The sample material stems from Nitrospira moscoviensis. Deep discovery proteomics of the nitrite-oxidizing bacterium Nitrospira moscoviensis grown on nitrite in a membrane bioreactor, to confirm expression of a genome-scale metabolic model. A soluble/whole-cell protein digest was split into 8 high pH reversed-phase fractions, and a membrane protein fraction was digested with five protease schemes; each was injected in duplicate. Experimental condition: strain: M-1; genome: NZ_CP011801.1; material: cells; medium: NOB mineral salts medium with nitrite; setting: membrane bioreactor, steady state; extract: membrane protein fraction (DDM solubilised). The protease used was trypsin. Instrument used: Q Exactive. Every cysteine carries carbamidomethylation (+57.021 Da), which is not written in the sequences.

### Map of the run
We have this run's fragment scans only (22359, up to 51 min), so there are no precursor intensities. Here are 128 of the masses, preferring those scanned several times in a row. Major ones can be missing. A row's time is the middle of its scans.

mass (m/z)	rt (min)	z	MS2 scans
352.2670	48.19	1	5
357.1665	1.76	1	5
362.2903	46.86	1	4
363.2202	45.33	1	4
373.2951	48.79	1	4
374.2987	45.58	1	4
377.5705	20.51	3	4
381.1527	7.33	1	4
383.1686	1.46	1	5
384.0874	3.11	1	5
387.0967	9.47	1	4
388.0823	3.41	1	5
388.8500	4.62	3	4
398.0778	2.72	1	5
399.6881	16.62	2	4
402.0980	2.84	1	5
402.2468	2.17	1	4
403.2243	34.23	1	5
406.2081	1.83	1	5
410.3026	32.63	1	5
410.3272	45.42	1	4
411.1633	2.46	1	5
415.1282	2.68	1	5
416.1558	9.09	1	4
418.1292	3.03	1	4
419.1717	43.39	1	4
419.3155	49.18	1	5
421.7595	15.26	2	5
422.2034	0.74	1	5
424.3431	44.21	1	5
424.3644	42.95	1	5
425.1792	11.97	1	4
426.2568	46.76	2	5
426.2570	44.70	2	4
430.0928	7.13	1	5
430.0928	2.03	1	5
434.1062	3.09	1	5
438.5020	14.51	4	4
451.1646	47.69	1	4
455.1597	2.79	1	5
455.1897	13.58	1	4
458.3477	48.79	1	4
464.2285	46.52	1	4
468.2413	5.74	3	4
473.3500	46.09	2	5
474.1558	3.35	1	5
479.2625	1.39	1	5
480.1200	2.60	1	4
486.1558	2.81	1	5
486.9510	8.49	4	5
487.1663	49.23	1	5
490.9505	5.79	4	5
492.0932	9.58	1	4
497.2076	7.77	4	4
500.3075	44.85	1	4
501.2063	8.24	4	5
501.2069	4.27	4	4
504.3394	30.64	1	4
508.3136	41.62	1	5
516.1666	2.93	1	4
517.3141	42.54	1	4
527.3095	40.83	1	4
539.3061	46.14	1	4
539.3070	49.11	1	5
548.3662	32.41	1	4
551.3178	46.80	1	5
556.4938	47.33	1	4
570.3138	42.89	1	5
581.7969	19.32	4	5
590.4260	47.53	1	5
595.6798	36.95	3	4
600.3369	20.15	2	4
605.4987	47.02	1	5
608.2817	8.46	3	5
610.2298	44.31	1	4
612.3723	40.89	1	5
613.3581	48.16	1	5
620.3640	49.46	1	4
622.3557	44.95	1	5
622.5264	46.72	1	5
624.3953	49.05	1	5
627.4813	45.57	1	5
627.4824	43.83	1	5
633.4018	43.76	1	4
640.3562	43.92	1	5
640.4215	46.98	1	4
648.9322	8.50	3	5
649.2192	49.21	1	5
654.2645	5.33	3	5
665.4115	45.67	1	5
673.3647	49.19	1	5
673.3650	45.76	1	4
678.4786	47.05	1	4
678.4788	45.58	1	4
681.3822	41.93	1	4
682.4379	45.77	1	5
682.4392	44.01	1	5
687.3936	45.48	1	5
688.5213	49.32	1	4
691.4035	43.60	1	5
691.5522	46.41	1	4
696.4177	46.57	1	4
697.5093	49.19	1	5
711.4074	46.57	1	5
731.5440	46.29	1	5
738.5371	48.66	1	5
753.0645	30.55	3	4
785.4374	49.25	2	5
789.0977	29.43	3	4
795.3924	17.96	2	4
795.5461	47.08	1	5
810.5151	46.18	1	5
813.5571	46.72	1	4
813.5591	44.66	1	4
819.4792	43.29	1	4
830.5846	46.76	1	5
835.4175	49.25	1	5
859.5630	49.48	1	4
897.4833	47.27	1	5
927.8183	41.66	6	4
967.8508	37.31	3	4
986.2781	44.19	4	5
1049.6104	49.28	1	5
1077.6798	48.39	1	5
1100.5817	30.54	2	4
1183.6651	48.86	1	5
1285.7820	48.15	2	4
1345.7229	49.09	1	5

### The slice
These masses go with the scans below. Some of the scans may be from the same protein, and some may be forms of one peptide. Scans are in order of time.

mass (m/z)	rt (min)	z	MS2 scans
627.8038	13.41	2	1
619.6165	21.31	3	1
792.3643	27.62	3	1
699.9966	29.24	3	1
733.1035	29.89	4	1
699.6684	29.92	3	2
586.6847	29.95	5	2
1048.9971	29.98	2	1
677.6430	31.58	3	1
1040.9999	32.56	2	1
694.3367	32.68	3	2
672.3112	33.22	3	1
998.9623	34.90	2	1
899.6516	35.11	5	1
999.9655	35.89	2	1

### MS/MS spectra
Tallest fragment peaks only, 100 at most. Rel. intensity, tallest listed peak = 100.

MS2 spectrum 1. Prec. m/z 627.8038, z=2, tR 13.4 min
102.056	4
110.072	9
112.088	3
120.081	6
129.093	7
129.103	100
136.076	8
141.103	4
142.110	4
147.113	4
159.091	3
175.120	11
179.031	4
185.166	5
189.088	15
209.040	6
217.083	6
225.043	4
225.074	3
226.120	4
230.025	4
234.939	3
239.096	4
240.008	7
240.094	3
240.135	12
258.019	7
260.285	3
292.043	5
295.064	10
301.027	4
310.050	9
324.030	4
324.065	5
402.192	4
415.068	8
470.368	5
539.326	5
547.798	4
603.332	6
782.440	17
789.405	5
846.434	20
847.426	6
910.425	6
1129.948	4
Rank 1: SEKGWM[+15.9949]VM[+15.9949]VR (prob. 90%)
Annotated peaks: 175.120: y1; 910.425: y7; 217.083: b2; 402.192: b4; 603.332: y5-CH4SO; 789.405: y6-CH4SO; 846.434: y7-CH4SO; 189.088: a2; 102.056: E immonium; 112.088: R-NH3 immonium; 159.091: W immonium

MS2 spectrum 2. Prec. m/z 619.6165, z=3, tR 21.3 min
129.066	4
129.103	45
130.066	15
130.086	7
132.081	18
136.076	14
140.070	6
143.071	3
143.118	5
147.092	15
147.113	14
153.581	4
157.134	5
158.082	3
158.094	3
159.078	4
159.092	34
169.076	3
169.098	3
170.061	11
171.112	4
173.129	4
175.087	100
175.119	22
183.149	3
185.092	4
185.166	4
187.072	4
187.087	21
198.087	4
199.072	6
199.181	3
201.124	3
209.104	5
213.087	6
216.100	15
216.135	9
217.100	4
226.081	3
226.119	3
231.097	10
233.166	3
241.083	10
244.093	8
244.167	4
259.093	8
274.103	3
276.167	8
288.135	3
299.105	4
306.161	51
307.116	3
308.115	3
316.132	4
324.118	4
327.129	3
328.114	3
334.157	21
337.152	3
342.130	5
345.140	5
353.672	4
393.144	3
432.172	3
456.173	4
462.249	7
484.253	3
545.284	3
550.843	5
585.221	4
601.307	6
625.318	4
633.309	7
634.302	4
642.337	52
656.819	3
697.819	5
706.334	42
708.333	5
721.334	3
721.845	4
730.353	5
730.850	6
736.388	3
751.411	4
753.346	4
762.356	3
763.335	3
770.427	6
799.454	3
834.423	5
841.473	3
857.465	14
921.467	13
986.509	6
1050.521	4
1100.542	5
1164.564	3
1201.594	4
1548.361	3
Rank 1: FWEETNESKPM[+15.9949]WTR (prob. 98%)
Annotated peaks: 175.119: y1; 276.167: y2; 462.249: y3; 706.334: y5; 353.672: y5++; 834.423: y6; 921.467: y7; 1050.521: y8; 1164.564: y9; 633.309: y10++; 697.819: y11++; 762.356: y12++; 334.157: b2; 158.094: y1-NH3; 545.284: y4-CH4SO; 642.337: y5-CH4SO; 857.465: y7-CH4SO; 986.509: y8-CH4SO; 601.307: y10-CH4SO++; 730.353: y12-CH4SO++; 753.346: y12-H2O++; 306.161: a2; 327.129: internal ETN-H2O; 345.140: internal ETN; 432.172: internal TNES; 159.092: W immonium; 730.850: y12-CH4SO++ isotope

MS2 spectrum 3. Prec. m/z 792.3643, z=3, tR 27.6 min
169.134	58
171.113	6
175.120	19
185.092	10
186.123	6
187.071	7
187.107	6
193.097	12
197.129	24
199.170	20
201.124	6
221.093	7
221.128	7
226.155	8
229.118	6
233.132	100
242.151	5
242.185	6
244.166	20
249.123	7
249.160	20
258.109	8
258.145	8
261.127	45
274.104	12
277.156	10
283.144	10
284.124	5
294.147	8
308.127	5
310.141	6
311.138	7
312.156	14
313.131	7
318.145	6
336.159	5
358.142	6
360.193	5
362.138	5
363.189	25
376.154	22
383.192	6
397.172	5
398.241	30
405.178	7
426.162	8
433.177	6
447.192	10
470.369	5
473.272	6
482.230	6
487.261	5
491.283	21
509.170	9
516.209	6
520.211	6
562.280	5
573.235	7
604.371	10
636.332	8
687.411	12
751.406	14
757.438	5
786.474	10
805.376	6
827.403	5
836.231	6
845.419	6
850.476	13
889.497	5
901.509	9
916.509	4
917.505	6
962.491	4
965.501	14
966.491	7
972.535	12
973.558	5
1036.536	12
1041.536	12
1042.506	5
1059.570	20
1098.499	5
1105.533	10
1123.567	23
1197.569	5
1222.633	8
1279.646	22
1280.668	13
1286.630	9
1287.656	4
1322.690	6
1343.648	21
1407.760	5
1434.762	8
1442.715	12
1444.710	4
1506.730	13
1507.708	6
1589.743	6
Rank 1: M[+15.9949]LDASSTFYGYSADVM[+15.9949]LKSEK (prob. 99%)
Annotated peaks: 363.189: y3; 491.283: y4; 604.371: y5; 751.406: y6; 850.476: y7; 965.501: y8; 1036.536: y9; 1123.567: y10; 562.280: y10++; 1286.630: y11; 1343.648: y12; 1506.730: y13; 827.403: y14++; 261.127: b2; 376.154: b3; 447.192: b4; 258.145: y2-H2O; 473.272: y4-H2O; 786.474: y7-CH4SO; 972.535: y9-CH4SO; 1059.570: y10-CH4SO; 1222.633: y11-CH4SO; 1442.715: y13-CH4SO; 1105.533: y20-H2O++; 197.129: b2-CH4SO; 312.156: b3-CH4SO; 358.142: b3-H2O; 383.192: b4-CH4SO; 516.209: b5-H2O; 805.376: b8-CH4SO; 233.132: a2; 274.104: internal DAS; 308.127: internal GYS; 318.145: internal STF-H2O; 336.159: internal STF; 360.193: internal VM[+15.9949]L; 362.138: internal DVM[+15.9949]; 433.177: internal ADVM[+15.9949]

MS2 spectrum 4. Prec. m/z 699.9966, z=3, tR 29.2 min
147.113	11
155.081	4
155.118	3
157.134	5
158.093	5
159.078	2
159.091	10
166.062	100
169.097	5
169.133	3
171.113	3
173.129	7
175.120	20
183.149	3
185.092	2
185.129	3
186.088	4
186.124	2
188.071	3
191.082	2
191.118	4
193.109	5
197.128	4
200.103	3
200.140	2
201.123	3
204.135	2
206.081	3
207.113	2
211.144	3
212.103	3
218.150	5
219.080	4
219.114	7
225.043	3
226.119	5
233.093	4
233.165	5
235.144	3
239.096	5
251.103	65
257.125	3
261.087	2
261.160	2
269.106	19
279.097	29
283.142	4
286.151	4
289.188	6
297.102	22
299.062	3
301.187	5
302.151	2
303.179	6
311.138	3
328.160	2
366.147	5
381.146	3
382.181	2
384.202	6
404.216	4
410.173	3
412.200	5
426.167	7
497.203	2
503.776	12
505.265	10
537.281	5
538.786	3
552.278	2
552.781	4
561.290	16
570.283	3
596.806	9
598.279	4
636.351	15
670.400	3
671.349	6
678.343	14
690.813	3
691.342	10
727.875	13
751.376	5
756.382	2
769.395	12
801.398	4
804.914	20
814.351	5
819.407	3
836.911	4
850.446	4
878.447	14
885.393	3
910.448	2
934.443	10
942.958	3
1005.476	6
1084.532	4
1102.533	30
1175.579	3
Rank 1: DYFAM[+15.9949]VYAN[+0.9840]RVDVYAQR (prob. 99%)
Annotated peaks: 175.120: y1; 303.179: y2; 537.281: y4; 636.351: y5; 751.376: y6; 850.446: y7; 503.776: y8++; 561.290: y9++; 596.806: y10++; 678.343: y11++; 727.875: y12++; 801.398: y13++; 836.911: y14++; 910.448: y15++; 279.097: b2; 426.167: b3; 497.203: b4; 158.093: y1-NH3; 286.151: y2-NH3; 552.278: y9-H2O++; 552.781: y9-NH3++; 1175.579: y10-NH3; 769.395: y13-CH4SO++; 804.914: y14-CH4SO++; 878.447: y15-CH4SO++; 261.087: b2-H2O; 251.103: a2; 366.147: internal FAM[+15.9949]; 410.173: internal M[+15.9949]VY

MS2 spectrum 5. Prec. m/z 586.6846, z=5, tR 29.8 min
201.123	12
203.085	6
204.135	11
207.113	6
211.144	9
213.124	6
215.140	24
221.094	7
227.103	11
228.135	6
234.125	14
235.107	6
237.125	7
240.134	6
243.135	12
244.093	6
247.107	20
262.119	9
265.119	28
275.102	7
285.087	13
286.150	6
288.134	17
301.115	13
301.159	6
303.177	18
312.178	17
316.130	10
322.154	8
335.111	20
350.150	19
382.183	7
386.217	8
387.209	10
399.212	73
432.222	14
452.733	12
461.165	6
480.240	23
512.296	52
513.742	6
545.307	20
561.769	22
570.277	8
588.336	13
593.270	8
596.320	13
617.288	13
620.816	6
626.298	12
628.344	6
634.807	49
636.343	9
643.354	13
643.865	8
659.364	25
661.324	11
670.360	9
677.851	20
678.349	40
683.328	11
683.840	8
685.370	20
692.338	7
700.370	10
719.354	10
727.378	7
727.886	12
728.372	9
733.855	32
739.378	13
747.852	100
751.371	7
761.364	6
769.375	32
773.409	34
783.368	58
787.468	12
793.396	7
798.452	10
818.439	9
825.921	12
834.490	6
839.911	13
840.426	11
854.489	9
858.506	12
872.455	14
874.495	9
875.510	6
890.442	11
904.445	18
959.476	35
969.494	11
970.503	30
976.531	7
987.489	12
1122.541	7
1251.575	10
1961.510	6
Rank 1: SGRYENYRIEPEAIEYGENFISHR (prob. 99%)
Annotated peaks: 312.178: y2; 399.212: y3; 512.296: y4; 659.364: y5; 773.409: y6; 387.209: y6++; 959.476: y8; 480.240: y8++; 1122.541: y9; 561.769: y9++; 1251.575: y10; 626.298: y10++; 301.159: b3; 593.270: b5; 513.742: b8++; 570.277: b9++; 634.807: b10++; 683.328: b11++; 747.852: b12++; 783.368: b13++; 839.911: b14++; 904.445: b15++; 382.183: y3-NH3; 617.288: y10-H2O++; 288.134: b5-H2O++; 201.123: internal IS; 215.140: internal IE-CO; 221.094: internal YG; 227.103: internal EP; 234.125: internal NF-CO; 243.135: internal IE; 244.093: internal EN; 262.119: internal NF; 301.115: internal GEN

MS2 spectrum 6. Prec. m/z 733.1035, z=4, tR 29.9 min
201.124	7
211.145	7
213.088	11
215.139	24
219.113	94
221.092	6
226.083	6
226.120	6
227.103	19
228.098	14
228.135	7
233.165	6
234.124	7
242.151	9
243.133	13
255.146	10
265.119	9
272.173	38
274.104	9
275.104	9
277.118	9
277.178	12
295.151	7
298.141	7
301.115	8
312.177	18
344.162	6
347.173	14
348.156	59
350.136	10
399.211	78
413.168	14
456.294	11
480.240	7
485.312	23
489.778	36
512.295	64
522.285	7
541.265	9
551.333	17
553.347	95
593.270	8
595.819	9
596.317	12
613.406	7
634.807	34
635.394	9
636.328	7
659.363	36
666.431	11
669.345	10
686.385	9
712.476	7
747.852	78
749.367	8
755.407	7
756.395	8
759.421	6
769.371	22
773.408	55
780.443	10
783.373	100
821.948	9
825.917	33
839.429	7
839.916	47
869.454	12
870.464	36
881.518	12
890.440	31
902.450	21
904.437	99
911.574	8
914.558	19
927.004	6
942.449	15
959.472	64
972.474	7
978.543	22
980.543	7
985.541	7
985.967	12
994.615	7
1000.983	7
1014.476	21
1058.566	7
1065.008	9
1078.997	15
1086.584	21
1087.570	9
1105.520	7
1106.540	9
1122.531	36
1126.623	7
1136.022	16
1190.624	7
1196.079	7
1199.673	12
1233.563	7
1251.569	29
Same neutral mass as scan 5, in a different charge state and at about the same time. Recurring here: scan 5's y3, y4, y5, y6, y8, y8++, y9 and y10.
Rank 1: SGRYENYRIEPEAIEYGENFISHR (prob. 99%)
Annotated peaks: 312.177: y2; 399.211: y3; 512.295: y4; 659.363: y5; 773.408: y6; 902.450: y7; 959.472: y8; 480.240: y8++; 1122.531: y9; 1251.569: y10; 593.270: b5; 634.807: b10++; 747.852: b12++; 783.373: b13++; 839.916: b14++; 904.437: b15++; 985.967: b16++; 1014.476: b17++; 1078.997: b18++; 1136.022: b19++; 295.151: y2-NH3; 942.449: y8-NH3; 201.124: internal IS; 215.139: internal IE-CO; 221.092: internal YG; 227.103: internal EP; 243.133: internal IE; 298.141: internal PEA; 301.115: internal GEN; 350.136: internal EYG

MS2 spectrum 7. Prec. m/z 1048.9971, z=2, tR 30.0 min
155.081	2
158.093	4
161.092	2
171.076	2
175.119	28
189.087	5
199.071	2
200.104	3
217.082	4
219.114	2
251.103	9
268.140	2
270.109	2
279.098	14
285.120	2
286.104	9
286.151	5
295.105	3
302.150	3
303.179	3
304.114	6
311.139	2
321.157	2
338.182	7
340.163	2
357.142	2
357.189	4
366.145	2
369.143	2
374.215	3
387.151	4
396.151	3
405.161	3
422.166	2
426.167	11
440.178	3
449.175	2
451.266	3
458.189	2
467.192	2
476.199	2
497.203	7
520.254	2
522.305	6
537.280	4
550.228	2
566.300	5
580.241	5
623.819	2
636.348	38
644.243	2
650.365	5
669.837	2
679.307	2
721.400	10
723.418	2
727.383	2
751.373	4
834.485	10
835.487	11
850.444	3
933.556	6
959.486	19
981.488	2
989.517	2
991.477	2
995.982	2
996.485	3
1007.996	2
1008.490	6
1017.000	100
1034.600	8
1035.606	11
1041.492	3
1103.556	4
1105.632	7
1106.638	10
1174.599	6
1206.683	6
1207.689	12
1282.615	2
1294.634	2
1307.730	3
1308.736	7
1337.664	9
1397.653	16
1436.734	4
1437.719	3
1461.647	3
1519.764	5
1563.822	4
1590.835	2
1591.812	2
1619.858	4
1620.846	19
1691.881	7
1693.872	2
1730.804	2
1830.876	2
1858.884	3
Compared with scan 4, the neutral mass is about 0.99 Da lighter. The peaks in common include scan 4's b3, b4, y1, y2, y4, y5, y6 and y7. Shifted by that mass, divided by the ion's charge: scan 4's y12++ to 727.383.
Rank 1: DYFAM[+15.9949]VYANRVDVYAQR (prob. 99%)
Annotated peaks: 175.119: y1; 303.179: y2; 374.215: y3; 537.280: y4; 636.348: y5; 751.373: y6; 850.444: y7; 727.383: y12++; 991.477: y16++; 279.098: b2; 426.167: b3; 497.203: b4; 644.243: b5; 1461.647: b12; 158.093: y1-NH3; 286.151: y2-NH3; 357.189: y3-NH3; 520.254: y4-NH3; 989.517: y8-NH3; 1103.556: y9-NH3; 1174.599: y10-NH3; 1337.664: y11-NH3; 1436.734: y12-NH3; 959.486: y16-CH4SO++; 580.241: b5-CH4SO; 679.307: b6-CH4SO; 1397.653: b12-CH4SO; 1858.884: b16-CH4SO; 251.103: a2; 1017.000: p-CH4SO++

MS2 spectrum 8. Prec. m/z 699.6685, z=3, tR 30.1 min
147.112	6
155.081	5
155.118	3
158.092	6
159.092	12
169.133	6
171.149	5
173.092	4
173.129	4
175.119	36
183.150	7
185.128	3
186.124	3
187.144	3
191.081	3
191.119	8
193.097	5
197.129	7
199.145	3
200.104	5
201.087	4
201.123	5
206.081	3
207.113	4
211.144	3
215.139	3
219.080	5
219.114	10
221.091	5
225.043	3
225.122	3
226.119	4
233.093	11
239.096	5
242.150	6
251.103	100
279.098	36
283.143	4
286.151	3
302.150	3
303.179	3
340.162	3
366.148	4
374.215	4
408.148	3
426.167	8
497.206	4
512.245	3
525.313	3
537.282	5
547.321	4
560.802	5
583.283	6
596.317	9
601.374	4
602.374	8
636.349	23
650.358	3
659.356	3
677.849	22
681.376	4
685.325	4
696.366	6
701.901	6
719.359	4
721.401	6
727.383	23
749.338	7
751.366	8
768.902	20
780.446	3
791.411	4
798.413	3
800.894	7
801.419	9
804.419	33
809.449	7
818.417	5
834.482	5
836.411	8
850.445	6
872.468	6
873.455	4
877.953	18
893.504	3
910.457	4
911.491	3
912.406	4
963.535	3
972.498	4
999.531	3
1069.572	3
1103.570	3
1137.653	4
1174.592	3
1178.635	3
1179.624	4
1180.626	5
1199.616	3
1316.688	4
The same neutral mass as scan 7, in a different charge state and at about the same time. The peaks in common include scan 7's b4, y1, y2, y3, y4, y5, y7 and y12++.
Rank 1: DYFAM[+15.9949]VYANRVDVYAQR (prob. 99%)
Annotated peaks: 175.119: y1; 303.179: y2; 374.215: y3; 537.282: y4; 636.349: y5; 850.445: y7; 560.802: y9++; 596.317: y10++; 677.849: y11++; 727.383: y12++; 800.894: y13++; 836.411: y14++; 279.098: b2; 426.167: b3; 497.206: b4; 158.092: y1-NH3; 286.151: y2-NH3; 1103.570: y9-NH3; 1174.592: y10-NH3; 768.902: y13-CH4SO++; 804.419: y14-CH4SO++; 251.103: a2; 191.119: internal FA-CO; 200.104: internal AQ; 219.080: internal AM[+15.9949]; 219.114: internal FA; 366.148: internal FAM[+15.9949]

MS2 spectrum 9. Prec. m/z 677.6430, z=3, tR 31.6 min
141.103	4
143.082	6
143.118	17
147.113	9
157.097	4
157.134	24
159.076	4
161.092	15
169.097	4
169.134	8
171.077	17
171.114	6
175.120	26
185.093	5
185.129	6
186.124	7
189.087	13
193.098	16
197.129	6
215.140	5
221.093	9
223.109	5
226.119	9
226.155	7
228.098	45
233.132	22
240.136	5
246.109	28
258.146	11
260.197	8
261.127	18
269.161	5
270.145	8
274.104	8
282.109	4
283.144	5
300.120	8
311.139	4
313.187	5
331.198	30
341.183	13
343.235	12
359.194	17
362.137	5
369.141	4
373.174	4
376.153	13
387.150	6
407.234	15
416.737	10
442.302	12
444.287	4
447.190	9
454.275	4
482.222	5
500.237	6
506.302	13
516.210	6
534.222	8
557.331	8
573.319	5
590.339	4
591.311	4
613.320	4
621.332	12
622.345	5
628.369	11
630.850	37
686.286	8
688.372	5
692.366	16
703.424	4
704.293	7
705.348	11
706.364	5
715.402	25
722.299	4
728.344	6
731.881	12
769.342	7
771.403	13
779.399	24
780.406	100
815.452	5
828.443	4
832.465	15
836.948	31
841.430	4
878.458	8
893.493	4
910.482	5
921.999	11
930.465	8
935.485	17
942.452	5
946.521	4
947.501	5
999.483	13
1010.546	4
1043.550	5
Relative to scan 3, the neutral mass is about 344.16 Da lighter. Recurring here: scan 3's b2, b3 and b4. Shifted by that mass: that scan's y6 to 407.234 (y3 here), y7 to 506.302 (y4 here), y8 to 621.332 (y5 here), y9 to 692.366 (y6 here), y10 to 779.399 (y7 here).
Rank 1: M[+15.9949]LDASSTFYGYSADVM[+15.9949]LK (prob. 99%)
Annotated peaks: 147.113: y1; 260.197: y2; 407.234: y3; 506.302: y4; 621.332: y5; 692.366: y6; 779.399: y7; 942.452: y8; 999.483: y9; 261.127: b2; 376.153: b3; 447.190: b4; 534.222: b5; 722.299: b7; 343.235: y3-CH4SO; 442.302: y4-CH4SO; 557.331: y5-CH4SO; 628.369: y6-CH4SO; 715.402: y7-CH4SO; 878.458: y8-CH4SO; 935.485: y9-CH4SO; 197.129: b2-CH4SO; 516.210: b5-H2O; 704.293: b7-H2O; 233.132: a2
Further peaks fit a co-eluting peptide: TSGILPSDSLIDEIATSRR/3 at m/z 677.70, with 175.120: y1; 189.087: b2; 246.109: b3; 359.194: b4; 590.339: y5; 703.424: y6; 832.465: y7

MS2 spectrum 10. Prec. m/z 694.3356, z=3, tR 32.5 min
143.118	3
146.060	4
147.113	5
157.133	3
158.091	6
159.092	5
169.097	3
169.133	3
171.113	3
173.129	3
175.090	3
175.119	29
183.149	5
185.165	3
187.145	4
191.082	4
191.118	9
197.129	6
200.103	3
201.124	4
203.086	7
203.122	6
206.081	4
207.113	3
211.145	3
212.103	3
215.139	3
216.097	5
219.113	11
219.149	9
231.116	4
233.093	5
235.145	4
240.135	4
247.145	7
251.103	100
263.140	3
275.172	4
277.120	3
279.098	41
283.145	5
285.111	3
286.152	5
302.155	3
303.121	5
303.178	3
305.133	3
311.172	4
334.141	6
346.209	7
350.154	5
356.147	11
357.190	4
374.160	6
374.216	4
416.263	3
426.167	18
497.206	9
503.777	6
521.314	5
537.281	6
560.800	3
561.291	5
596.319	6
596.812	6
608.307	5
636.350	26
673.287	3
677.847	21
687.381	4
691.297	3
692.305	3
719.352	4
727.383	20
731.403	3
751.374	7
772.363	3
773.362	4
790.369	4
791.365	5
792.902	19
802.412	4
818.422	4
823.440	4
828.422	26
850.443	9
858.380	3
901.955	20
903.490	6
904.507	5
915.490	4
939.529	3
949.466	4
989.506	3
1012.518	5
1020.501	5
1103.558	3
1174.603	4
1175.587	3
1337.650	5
Against scan 7, the neutral mass is about 15.99 Da lighter. The peaks in common include that scan's y1, y2, y3, y4, y5, y6, y7 and y12++.
Rank 1: DYFAMVYANRVDVYAQR (prob. 99%)
Annotated peaks: 175.119: y1; 303.178: y2; 374.216: y3; 537.281: y4; 636.350: y5; 751.374: y6; 850.443: y7; 503.777: y8++; 560.800: y9++; 596.319: y10++; 677.847: y11++; 727.383: y12++; 792.902: y13++; 828.422: y14++; 901.955: y15++; 279.098: b2; 426.167: b3; 497.206: b4; 158.091: y1-NH3; 286.152: y2-NH3; 357.190: y3-NH3; 1103.558: y9-NH3; 1174.603: y10-NH3; 1337.650: y11-NH3; 251.103: a2; 175.090: internal AM-CO; 191.118: internal FA-CO; 200.103: internal AQ; 203.086: internal AM; 203.122: internal MV-CO; 219.113: internal FA; 231.116: internal MV; 235.145: internal VY-CO; 263.140: internal VY; 302.155: internal AMV; 350.154: internal FAM

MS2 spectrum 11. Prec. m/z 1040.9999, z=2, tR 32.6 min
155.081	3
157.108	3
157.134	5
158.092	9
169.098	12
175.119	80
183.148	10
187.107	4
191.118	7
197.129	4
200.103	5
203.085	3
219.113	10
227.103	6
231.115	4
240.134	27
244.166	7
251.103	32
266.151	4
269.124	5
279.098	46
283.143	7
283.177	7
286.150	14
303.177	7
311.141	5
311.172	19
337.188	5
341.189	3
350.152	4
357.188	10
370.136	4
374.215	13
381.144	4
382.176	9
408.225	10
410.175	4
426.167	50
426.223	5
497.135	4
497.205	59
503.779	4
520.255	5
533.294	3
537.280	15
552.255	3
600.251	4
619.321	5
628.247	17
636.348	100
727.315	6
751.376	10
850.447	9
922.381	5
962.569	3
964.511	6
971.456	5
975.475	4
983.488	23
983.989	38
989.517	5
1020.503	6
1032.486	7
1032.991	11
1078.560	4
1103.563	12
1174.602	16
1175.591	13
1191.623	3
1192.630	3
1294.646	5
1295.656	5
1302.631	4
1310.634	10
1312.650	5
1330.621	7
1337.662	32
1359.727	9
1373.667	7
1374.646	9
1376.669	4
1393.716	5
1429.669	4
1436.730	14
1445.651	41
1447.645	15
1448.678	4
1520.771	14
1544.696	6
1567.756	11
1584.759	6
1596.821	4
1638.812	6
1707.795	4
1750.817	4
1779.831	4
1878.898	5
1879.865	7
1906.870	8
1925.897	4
The same neutral mass as scan 10, in a different charge state and at about the same time. The peaks in common include that scan's y1, y2, y3, y4, y5, y6, y7 and y8++.
Rank 1: DYFAMVYANRVDVYAQR (prob. 99%)
Annotated peaks: 175.119: y1; 303.177: y2; 374.215: y3; 537.280: y4; 636.348: y5; 751.376: y6; 850.447: y7; 503.779: y8++; 1191.623: y10; 983.488: y16++; 279.098: b2; 426.167: b3; 497.205: b4; 628.247: b5; 727.315: b6; 1330.621: b11; 1445.651: b12; 1707.795: b14; 1906.870: b16; 157.108: y1-H2O; 158.092: y1-NH3; 286.150: y2-NH3; 357.188: y3-NH3; 520.255: y4-NH3; 619.321: y5-NH3; 989.517: y8-NH3; 1103.563: y9-NH3; 1174.602: y10-NH3; 1337.662: y11-NH3; 1436.730: y12-NH3; 1567.756: y13-NH3; 1638.812: y14-NH3; 251.103: a2; 600.251: a5; 1302.631: a11; 1878.898: a16; 1032.486: p-NH3++; 191.118: internal FA-CO; 200.103: internal AQ; 203.085: internal AM; 219.113: internal FA; 231.115: internal MV; 283.143: internal YF-CO; 311.141: internal YF; 350.152: internal FAM; 382.176: internal YFA; 983.989: y16++ isotope; 1032.991: p-NH3++ isotope; 1192.630: y10 isotope

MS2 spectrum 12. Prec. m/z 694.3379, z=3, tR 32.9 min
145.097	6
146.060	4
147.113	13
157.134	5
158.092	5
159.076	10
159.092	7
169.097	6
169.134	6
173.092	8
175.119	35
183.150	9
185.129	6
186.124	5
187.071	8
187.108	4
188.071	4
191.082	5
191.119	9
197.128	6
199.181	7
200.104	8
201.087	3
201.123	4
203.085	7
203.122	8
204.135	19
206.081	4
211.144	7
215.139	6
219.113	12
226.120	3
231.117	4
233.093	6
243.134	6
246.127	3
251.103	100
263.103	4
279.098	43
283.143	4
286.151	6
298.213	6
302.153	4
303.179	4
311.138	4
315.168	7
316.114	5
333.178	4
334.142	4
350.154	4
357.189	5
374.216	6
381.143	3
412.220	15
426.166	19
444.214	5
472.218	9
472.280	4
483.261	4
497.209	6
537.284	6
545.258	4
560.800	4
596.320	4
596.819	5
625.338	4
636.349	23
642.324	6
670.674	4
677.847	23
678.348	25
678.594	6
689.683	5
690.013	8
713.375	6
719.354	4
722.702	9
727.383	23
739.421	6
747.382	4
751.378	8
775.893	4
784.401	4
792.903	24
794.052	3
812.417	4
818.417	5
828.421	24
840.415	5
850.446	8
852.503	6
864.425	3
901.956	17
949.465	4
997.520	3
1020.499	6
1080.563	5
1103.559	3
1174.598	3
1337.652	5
Same neutral mass as scan 11, in a different charge state and at about the same time. The peaks in common include scan 11's b4, y1, y2, y3, y4, y5, y6 and y7.
Rank 1: DYFAMVYANRVDVYAQR (prob. 99%)
Annotated peaks: 175.119: y1; 303.179: y2; 374.216: y3; 537.284: y4; 636.349: y5; 751.378: y6; 850.446: y7; 560.800: y9++; 596.320: y10++; 677.847: y11++; 727.383: y12++; 792.903: y13++; 828.421: y14++; 901.956: y15++; 279.098: b2; 426.166: b3; 497.209: b4; 158.092: y1-NH3; 286.151: y2-NH3; 357.189: y3-NH3; 1103.559: y9-NH3; 1174.598: y10-NH3; 1337.652: y11-NH3; 784.401: y13-NH3++; 251.103: a2; 191.119: internal FA-CO; 200.104: internal AQ; 203.085: internal AM; 203.122: internal MV-CO; 219.113: internal FA; 231.117: internal MV; 283.143: internal YF-CO; 302.153: internal AMV; 311.138: internal YF; 350.154: internal FAM; 596.819: y10++ isotope; 678.348: y11++ isotope

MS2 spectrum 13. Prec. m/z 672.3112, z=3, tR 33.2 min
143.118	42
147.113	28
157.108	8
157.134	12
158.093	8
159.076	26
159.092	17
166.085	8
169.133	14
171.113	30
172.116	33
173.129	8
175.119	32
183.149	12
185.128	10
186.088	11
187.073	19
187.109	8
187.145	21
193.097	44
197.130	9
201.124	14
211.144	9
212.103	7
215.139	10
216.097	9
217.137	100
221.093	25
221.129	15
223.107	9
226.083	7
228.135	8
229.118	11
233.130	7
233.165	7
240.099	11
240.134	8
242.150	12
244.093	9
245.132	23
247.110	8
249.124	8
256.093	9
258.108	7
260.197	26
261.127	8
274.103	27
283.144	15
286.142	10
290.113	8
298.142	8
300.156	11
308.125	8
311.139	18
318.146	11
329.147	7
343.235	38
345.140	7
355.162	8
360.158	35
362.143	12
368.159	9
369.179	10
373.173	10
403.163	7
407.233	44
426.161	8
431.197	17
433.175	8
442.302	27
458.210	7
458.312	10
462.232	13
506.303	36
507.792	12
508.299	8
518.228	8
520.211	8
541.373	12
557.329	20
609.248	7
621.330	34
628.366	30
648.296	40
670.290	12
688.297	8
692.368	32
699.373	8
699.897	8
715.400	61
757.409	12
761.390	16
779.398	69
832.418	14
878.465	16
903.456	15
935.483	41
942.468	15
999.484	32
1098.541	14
Compared with scan 9, this peptide measures about 16.00 Da lighter. Shared peaks include that scan's y2, y3, y4, y5, y6, y7, y8 and y9. Shifted by that mass: that scan's b2 to 245.132, b3 to 360.158, b4 to 431.197, b5 to 518.228.
Rank 1: MLDASSTFYGYSADVM[+15.9949]LK (prob. 99%)
Annotated peaks: 147.113: y1; 260.197: y2; 407.233: y3; 506.303: y4; 621.330: y5; 692.368: y6; 779.398: y7; 942.468: y8; 999.484: y9; 245.132: b2; 360.158: b3; 431.197: b4; 518.228: b5; 343.235: y3-CH4SO; 442.302: y4-CH4SO; 557.329: y5-CH4SO; 628.366: y6-CH4SO; 715.400: y7-CH4SO; 761.390: y7-H2O; 878.465: y8-CH4SO; 935.483: y9-CH4SO; 688.297: b7-H2O; 217.137: a2; 256.093: internal DAS-H2O; 274.103: internal DAS; 286.142: internal ADV; 290.113: internal GYS-H2O; 300.156: internal LDA; 308.125: internal GYS; 368.159: internal FYG; 373.173: internal SADV; 433.175: internal ADVM[+15.9949]

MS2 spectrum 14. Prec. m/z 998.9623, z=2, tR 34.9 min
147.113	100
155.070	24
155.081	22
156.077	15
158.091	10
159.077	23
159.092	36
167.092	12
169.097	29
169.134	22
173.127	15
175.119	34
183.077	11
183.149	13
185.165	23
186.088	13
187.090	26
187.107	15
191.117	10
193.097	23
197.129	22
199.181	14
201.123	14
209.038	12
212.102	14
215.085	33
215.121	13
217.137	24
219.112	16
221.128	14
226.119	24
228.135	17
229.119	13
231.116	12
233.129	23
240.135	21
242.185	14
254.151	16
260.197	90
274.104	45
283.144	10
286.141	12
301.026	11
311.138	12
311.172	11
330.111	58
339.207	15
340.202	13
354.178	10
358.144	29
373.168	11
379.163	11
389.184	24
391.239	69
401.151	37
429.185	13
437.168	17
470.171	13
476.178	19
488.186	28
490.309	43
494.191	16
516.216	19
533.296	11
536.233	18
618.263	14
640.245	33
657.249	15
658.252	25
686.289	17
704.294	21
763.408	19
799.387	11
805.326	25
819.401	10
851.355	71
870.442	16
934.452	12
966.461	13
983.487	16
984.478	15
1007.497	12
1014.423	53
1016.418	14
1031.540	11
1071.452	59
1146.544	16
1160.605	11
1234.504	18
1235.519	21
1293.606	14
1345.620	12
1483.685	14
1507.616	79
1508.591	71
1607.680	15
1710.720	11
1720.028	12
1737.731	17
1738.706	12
Rank 1: M[+15.9949]LD[-18.0106]ASSTFYGYSADVMLK (prob. 85%)
Annotated peaks: 147.113: y1; 260.197: y2; 391.239: y3; 490.309: y4; 763.408: y7; 983.487: y9; 1146.544: y10; 1293.606: y11; 358.144: b3; 429.185: b4; 516.216: b5; 704.294: b7; 851.355: b8; 1014.423: b9; 1071.452: b10; 1234.504: b11; 1507.616: b14; 1737.731: b16; 242.185: y2-H2O; 966.461: y9-NH3; 197.129: b2-CH4SO; 686.289: b7-H2O; 233.129: a2; 274.104: internal SAD; 286.141: internal ADV; 379.163: internal GYSA; 437.168: internal YSAD

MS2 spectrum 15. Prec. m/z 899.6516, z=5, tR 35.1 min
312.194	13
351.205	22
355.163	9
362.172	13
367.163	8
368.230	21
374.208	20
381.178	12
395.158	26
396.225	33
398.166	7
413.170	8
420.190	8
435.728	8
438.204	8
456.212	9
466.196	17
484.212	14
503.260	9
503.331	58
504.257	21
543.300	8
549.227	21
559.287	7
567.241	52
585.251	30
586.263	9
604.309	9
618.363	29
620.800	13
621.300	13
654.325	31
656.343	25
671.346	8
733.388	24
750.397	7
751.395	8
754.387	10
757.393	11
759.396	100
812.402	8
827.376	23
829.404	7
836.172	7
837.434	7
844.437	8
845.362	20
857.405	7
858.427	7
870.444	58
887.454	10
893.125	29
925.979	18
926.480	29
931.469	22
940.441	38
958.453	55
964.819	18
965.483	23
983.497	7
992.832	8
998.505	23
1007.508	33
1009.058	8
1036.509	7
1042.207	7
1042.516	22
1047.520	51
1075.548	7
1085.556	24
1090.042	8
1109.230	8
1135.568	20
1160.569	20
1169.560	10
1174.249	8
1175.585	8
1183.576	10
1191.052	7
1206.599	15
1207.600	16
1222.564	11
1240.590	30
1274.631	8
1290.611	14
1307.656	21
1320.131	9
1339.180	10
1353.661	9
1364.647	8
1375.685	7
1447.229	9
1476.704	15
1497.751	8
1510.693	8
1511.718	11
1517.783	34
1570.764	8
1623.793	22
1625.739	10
Rank 1: EGPEATPYLPNAIFTTNPFVR[+0.9840]PDDYGIPITAQHHDDKTVR (prob. 45%); EGPEATPYLPNAIFTTNPFVRPDDYGIPITAQHHDDKTVR selected as M+1 (prob. 25%); EGPEATPYLPNAIFTTN[+0.9840]PFVRPDDYGIPITAQHHDDKTVR (prob. 25%)
Annotated peaks (first sequence): 503.331: y4; 618.363: y5; 733.388: y6; 870.444: y7; 435.728: y7++; 1007.508: y8; 504.257: y8++; 1135.568: y9; 1206.599: y10; 1307.656: y11; 654.325: y11++; 1517.783: y13; 759.396: y13++; 844.437: y15++; 925.979: y16++; 983.497: y17++; 931.469: y24+++; 1447.229: y25++; 1497.751: y26++; 1085.556: y28+++; 1109.230: y29+++; 413.170: b4; 484.212: b5; 585.251: b6; 845.362: b8; 958.453: b9; 1169.560: b11; 1240.590: b12; 1353.661: b13; 1207.600: b22++; 559.287: y9-H2O++; 1290.611: y11-NH3; 750.397: y13-H2O++; 395.158: b4-H2O; 466.196: b5-H2O; 567.241: b6-H2O; 940.441: b9-H2O; 1222.564: b12-H2O; 456.212: a5; 312.194: internal PIT; 355.163: internal GPEA; 362.172: internal TPY; 374.208: internal PYL; 396.225: internal LPNA; 656.343: internal PYLPNA; 926.480: y16++ isotope

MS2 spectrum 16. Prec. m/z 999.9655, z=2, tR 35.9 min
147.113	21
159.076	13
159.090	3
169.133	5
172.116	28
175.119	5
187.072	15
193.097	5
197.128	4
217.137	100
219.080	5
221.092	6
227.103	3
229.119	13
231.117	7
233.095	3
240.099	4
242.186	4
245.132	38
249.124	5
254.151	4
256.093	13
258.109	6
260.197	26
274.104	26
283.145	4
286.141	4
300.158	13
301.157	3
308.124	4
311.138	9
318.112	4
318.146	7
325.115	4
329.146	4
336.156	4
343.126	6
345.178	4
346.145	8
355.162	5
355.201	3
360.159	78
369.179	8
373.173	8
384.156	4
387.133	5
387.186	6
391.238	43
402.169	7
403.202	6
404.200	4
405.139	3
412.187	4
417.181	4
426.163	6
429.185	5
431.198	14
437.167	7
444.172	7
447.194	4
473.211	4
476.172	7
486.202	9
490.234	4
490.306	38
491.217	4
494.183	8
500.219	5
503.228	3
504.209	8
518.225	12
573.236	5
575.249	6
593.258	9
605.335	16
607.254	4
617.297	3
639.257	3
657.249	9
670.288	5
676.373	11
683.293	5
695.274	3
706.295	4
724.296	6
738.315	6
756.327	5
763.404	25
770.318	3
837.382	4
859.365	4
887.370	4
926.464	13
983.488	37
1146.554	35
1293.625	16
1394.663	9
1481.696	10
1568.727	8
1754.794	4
Compared with scan 13, this peptide measures about 16.00 Da lighter. Recurring here: that scan's b2, b3, b4, b5, y1 and y2. Shifted by that mass: that scan's y3 to 391.238, y4 to 490.306, y5 to 605.335, y6 to 676.373, y7 to 763.404.
Rank 1: MLDASSTFYGYSADVMLK (prob. 99%)
Annotated peaks: 147.113: y1; 260.197: y2; 391.238: y3; 490.306: y4; 605.335: y5; 676.373: y6; 763.404: y7; 926.464: y8; 983.488: y9; 1146.554: y10; 1293.625: y11; 1394.663: y12; 1481.696: y13; 1568.727: y14; 1754.794: y16; 245.132: b2; 360.159: b3; 431.198: b4; 518.225: b5; 242.186: y2-H2O; 500.219: b5-H2O; 217.137: a2; 403.202: a4; 490.234: a5; 159.076: internal AS; 187.072: internal DA; 193.097: internal YG-CO; 221.092: internal YG; 229.119: internal LD; 231.117: internal VM; 249.124: internal TF; 256.093: internal DAS-H2O; 274.104: internal DAS; 283.145: internal FY-CO; 286.141: internal ADV; 300.158: internal LDA; 308.124: internal GYS; 311.138: internal FY; 318.146: internal STF-H2O; 336.156: internal STF; 346.145: internal DVM; 373.173: internal SADV; 384.156: internal YGY; 387.186: internal LDAS; 412.187: internal TFY; 417.181: internal ADVM; 437.167: internal YSAD

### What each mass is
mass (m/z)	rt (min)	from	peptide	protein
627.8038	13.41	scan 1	SEKGWM[+15.9949]VM[+15.9949]VR	Putative Nitrite oxidoreductase, alpha subunit (A0A0K2GJY5)
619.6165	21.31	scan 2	FWEETNESKPM[+15.9949]WTR	Putative Nitrite oxidoreductase, alpha subunit (A0A0K2GJY5)
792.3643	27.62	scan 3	M[+15.9949]LDASSTFYGYSADVM[+15.9949]LKSEK	Putative Nitrite oxidoreductase, alpha subunit (A0A0K2GJY5)
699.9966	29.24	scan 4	DYFAM[+15.9949]VYAN[+0.9840]RVDVYAQR	Putative Nitrite oxidoreductase, alpha subunit (A0A0K2GJY5)
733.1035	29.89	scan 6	SGRYENYRIEPEAIEYGENFISHR	Putative Nitrite oxidoreductase, alpha subunit (A0A0K2GJY5)
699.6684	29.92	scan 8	DYFAM[+15.9949]VYANRVDVYAQR	Putative Nitrite oxidoreductase, alpha subunit (A0A0K2GJY5)
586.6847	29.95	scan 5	SGRYENYRIEPEAIEYGENFISHR	Putative Nitrite oxidoreductase, alpha subunit (A0A0K2GJY5)
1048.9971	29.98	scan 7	DYFAM[+15.9949]VYANRVDVYAQR	Putative Nitrite oxidoreductase, alpha subunit (A0A0K2GJY5)
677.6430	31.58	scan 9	M[+15.9949]LDASSTFYGYSADVM[+15.9949]LK	Putative Nitrite oxidoreductase, alpha subunit (A0A0K2GJY5)
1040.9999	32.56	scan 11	DYFAMVYANRVDVYAQR	Putative Nitrite oxidoreductase, alpha subunit (A0A0K2GJY5)
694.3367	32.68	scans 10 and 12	DYFAMVYANRVDVYAQR	Putative Nitrite oxidoreductase, alpha subunit (A0A0K2GJY5)
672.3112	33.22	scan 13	MLDASSTFYGYSADVM[+15.9949]LK	Putative Nitrite oxidoreductase, alpha subunit (A0A0K2GJY5)
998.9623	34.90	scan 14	M[+15.9949]LD[-18.0106]ASSTFYGYSADVMLK	Putative Nitrite oxidoreductase, alpha subunit (A0A0K2GJY5)
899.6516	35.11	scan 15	EGPEATPYLPNAIFTTNPFVR[+0.9840]PDDYGIPITAQHHDDKTVR (modification uncertain)	Putative Nitrite oxidoreductase, alpha subunit (A0A0K2GJY5)
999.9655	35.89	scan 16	MLDASSTFYGYSADVMLK	Putative Nitrite oxidoreductase, alpha subunit (A0A0K2GJY5)

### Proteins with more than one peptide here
- Scans 1, 2, 3, 4, 5, 6, 7, 8, 9, 10, 11, 12, 13, 14, 15 and 16: 7 peptides of Putative Nitrite oxidoreductase, alpha subunit (NITMOv2_4538, A0A0K2GJY5). These scans cover residues 756-800 and 807-884 of its 1145 residues.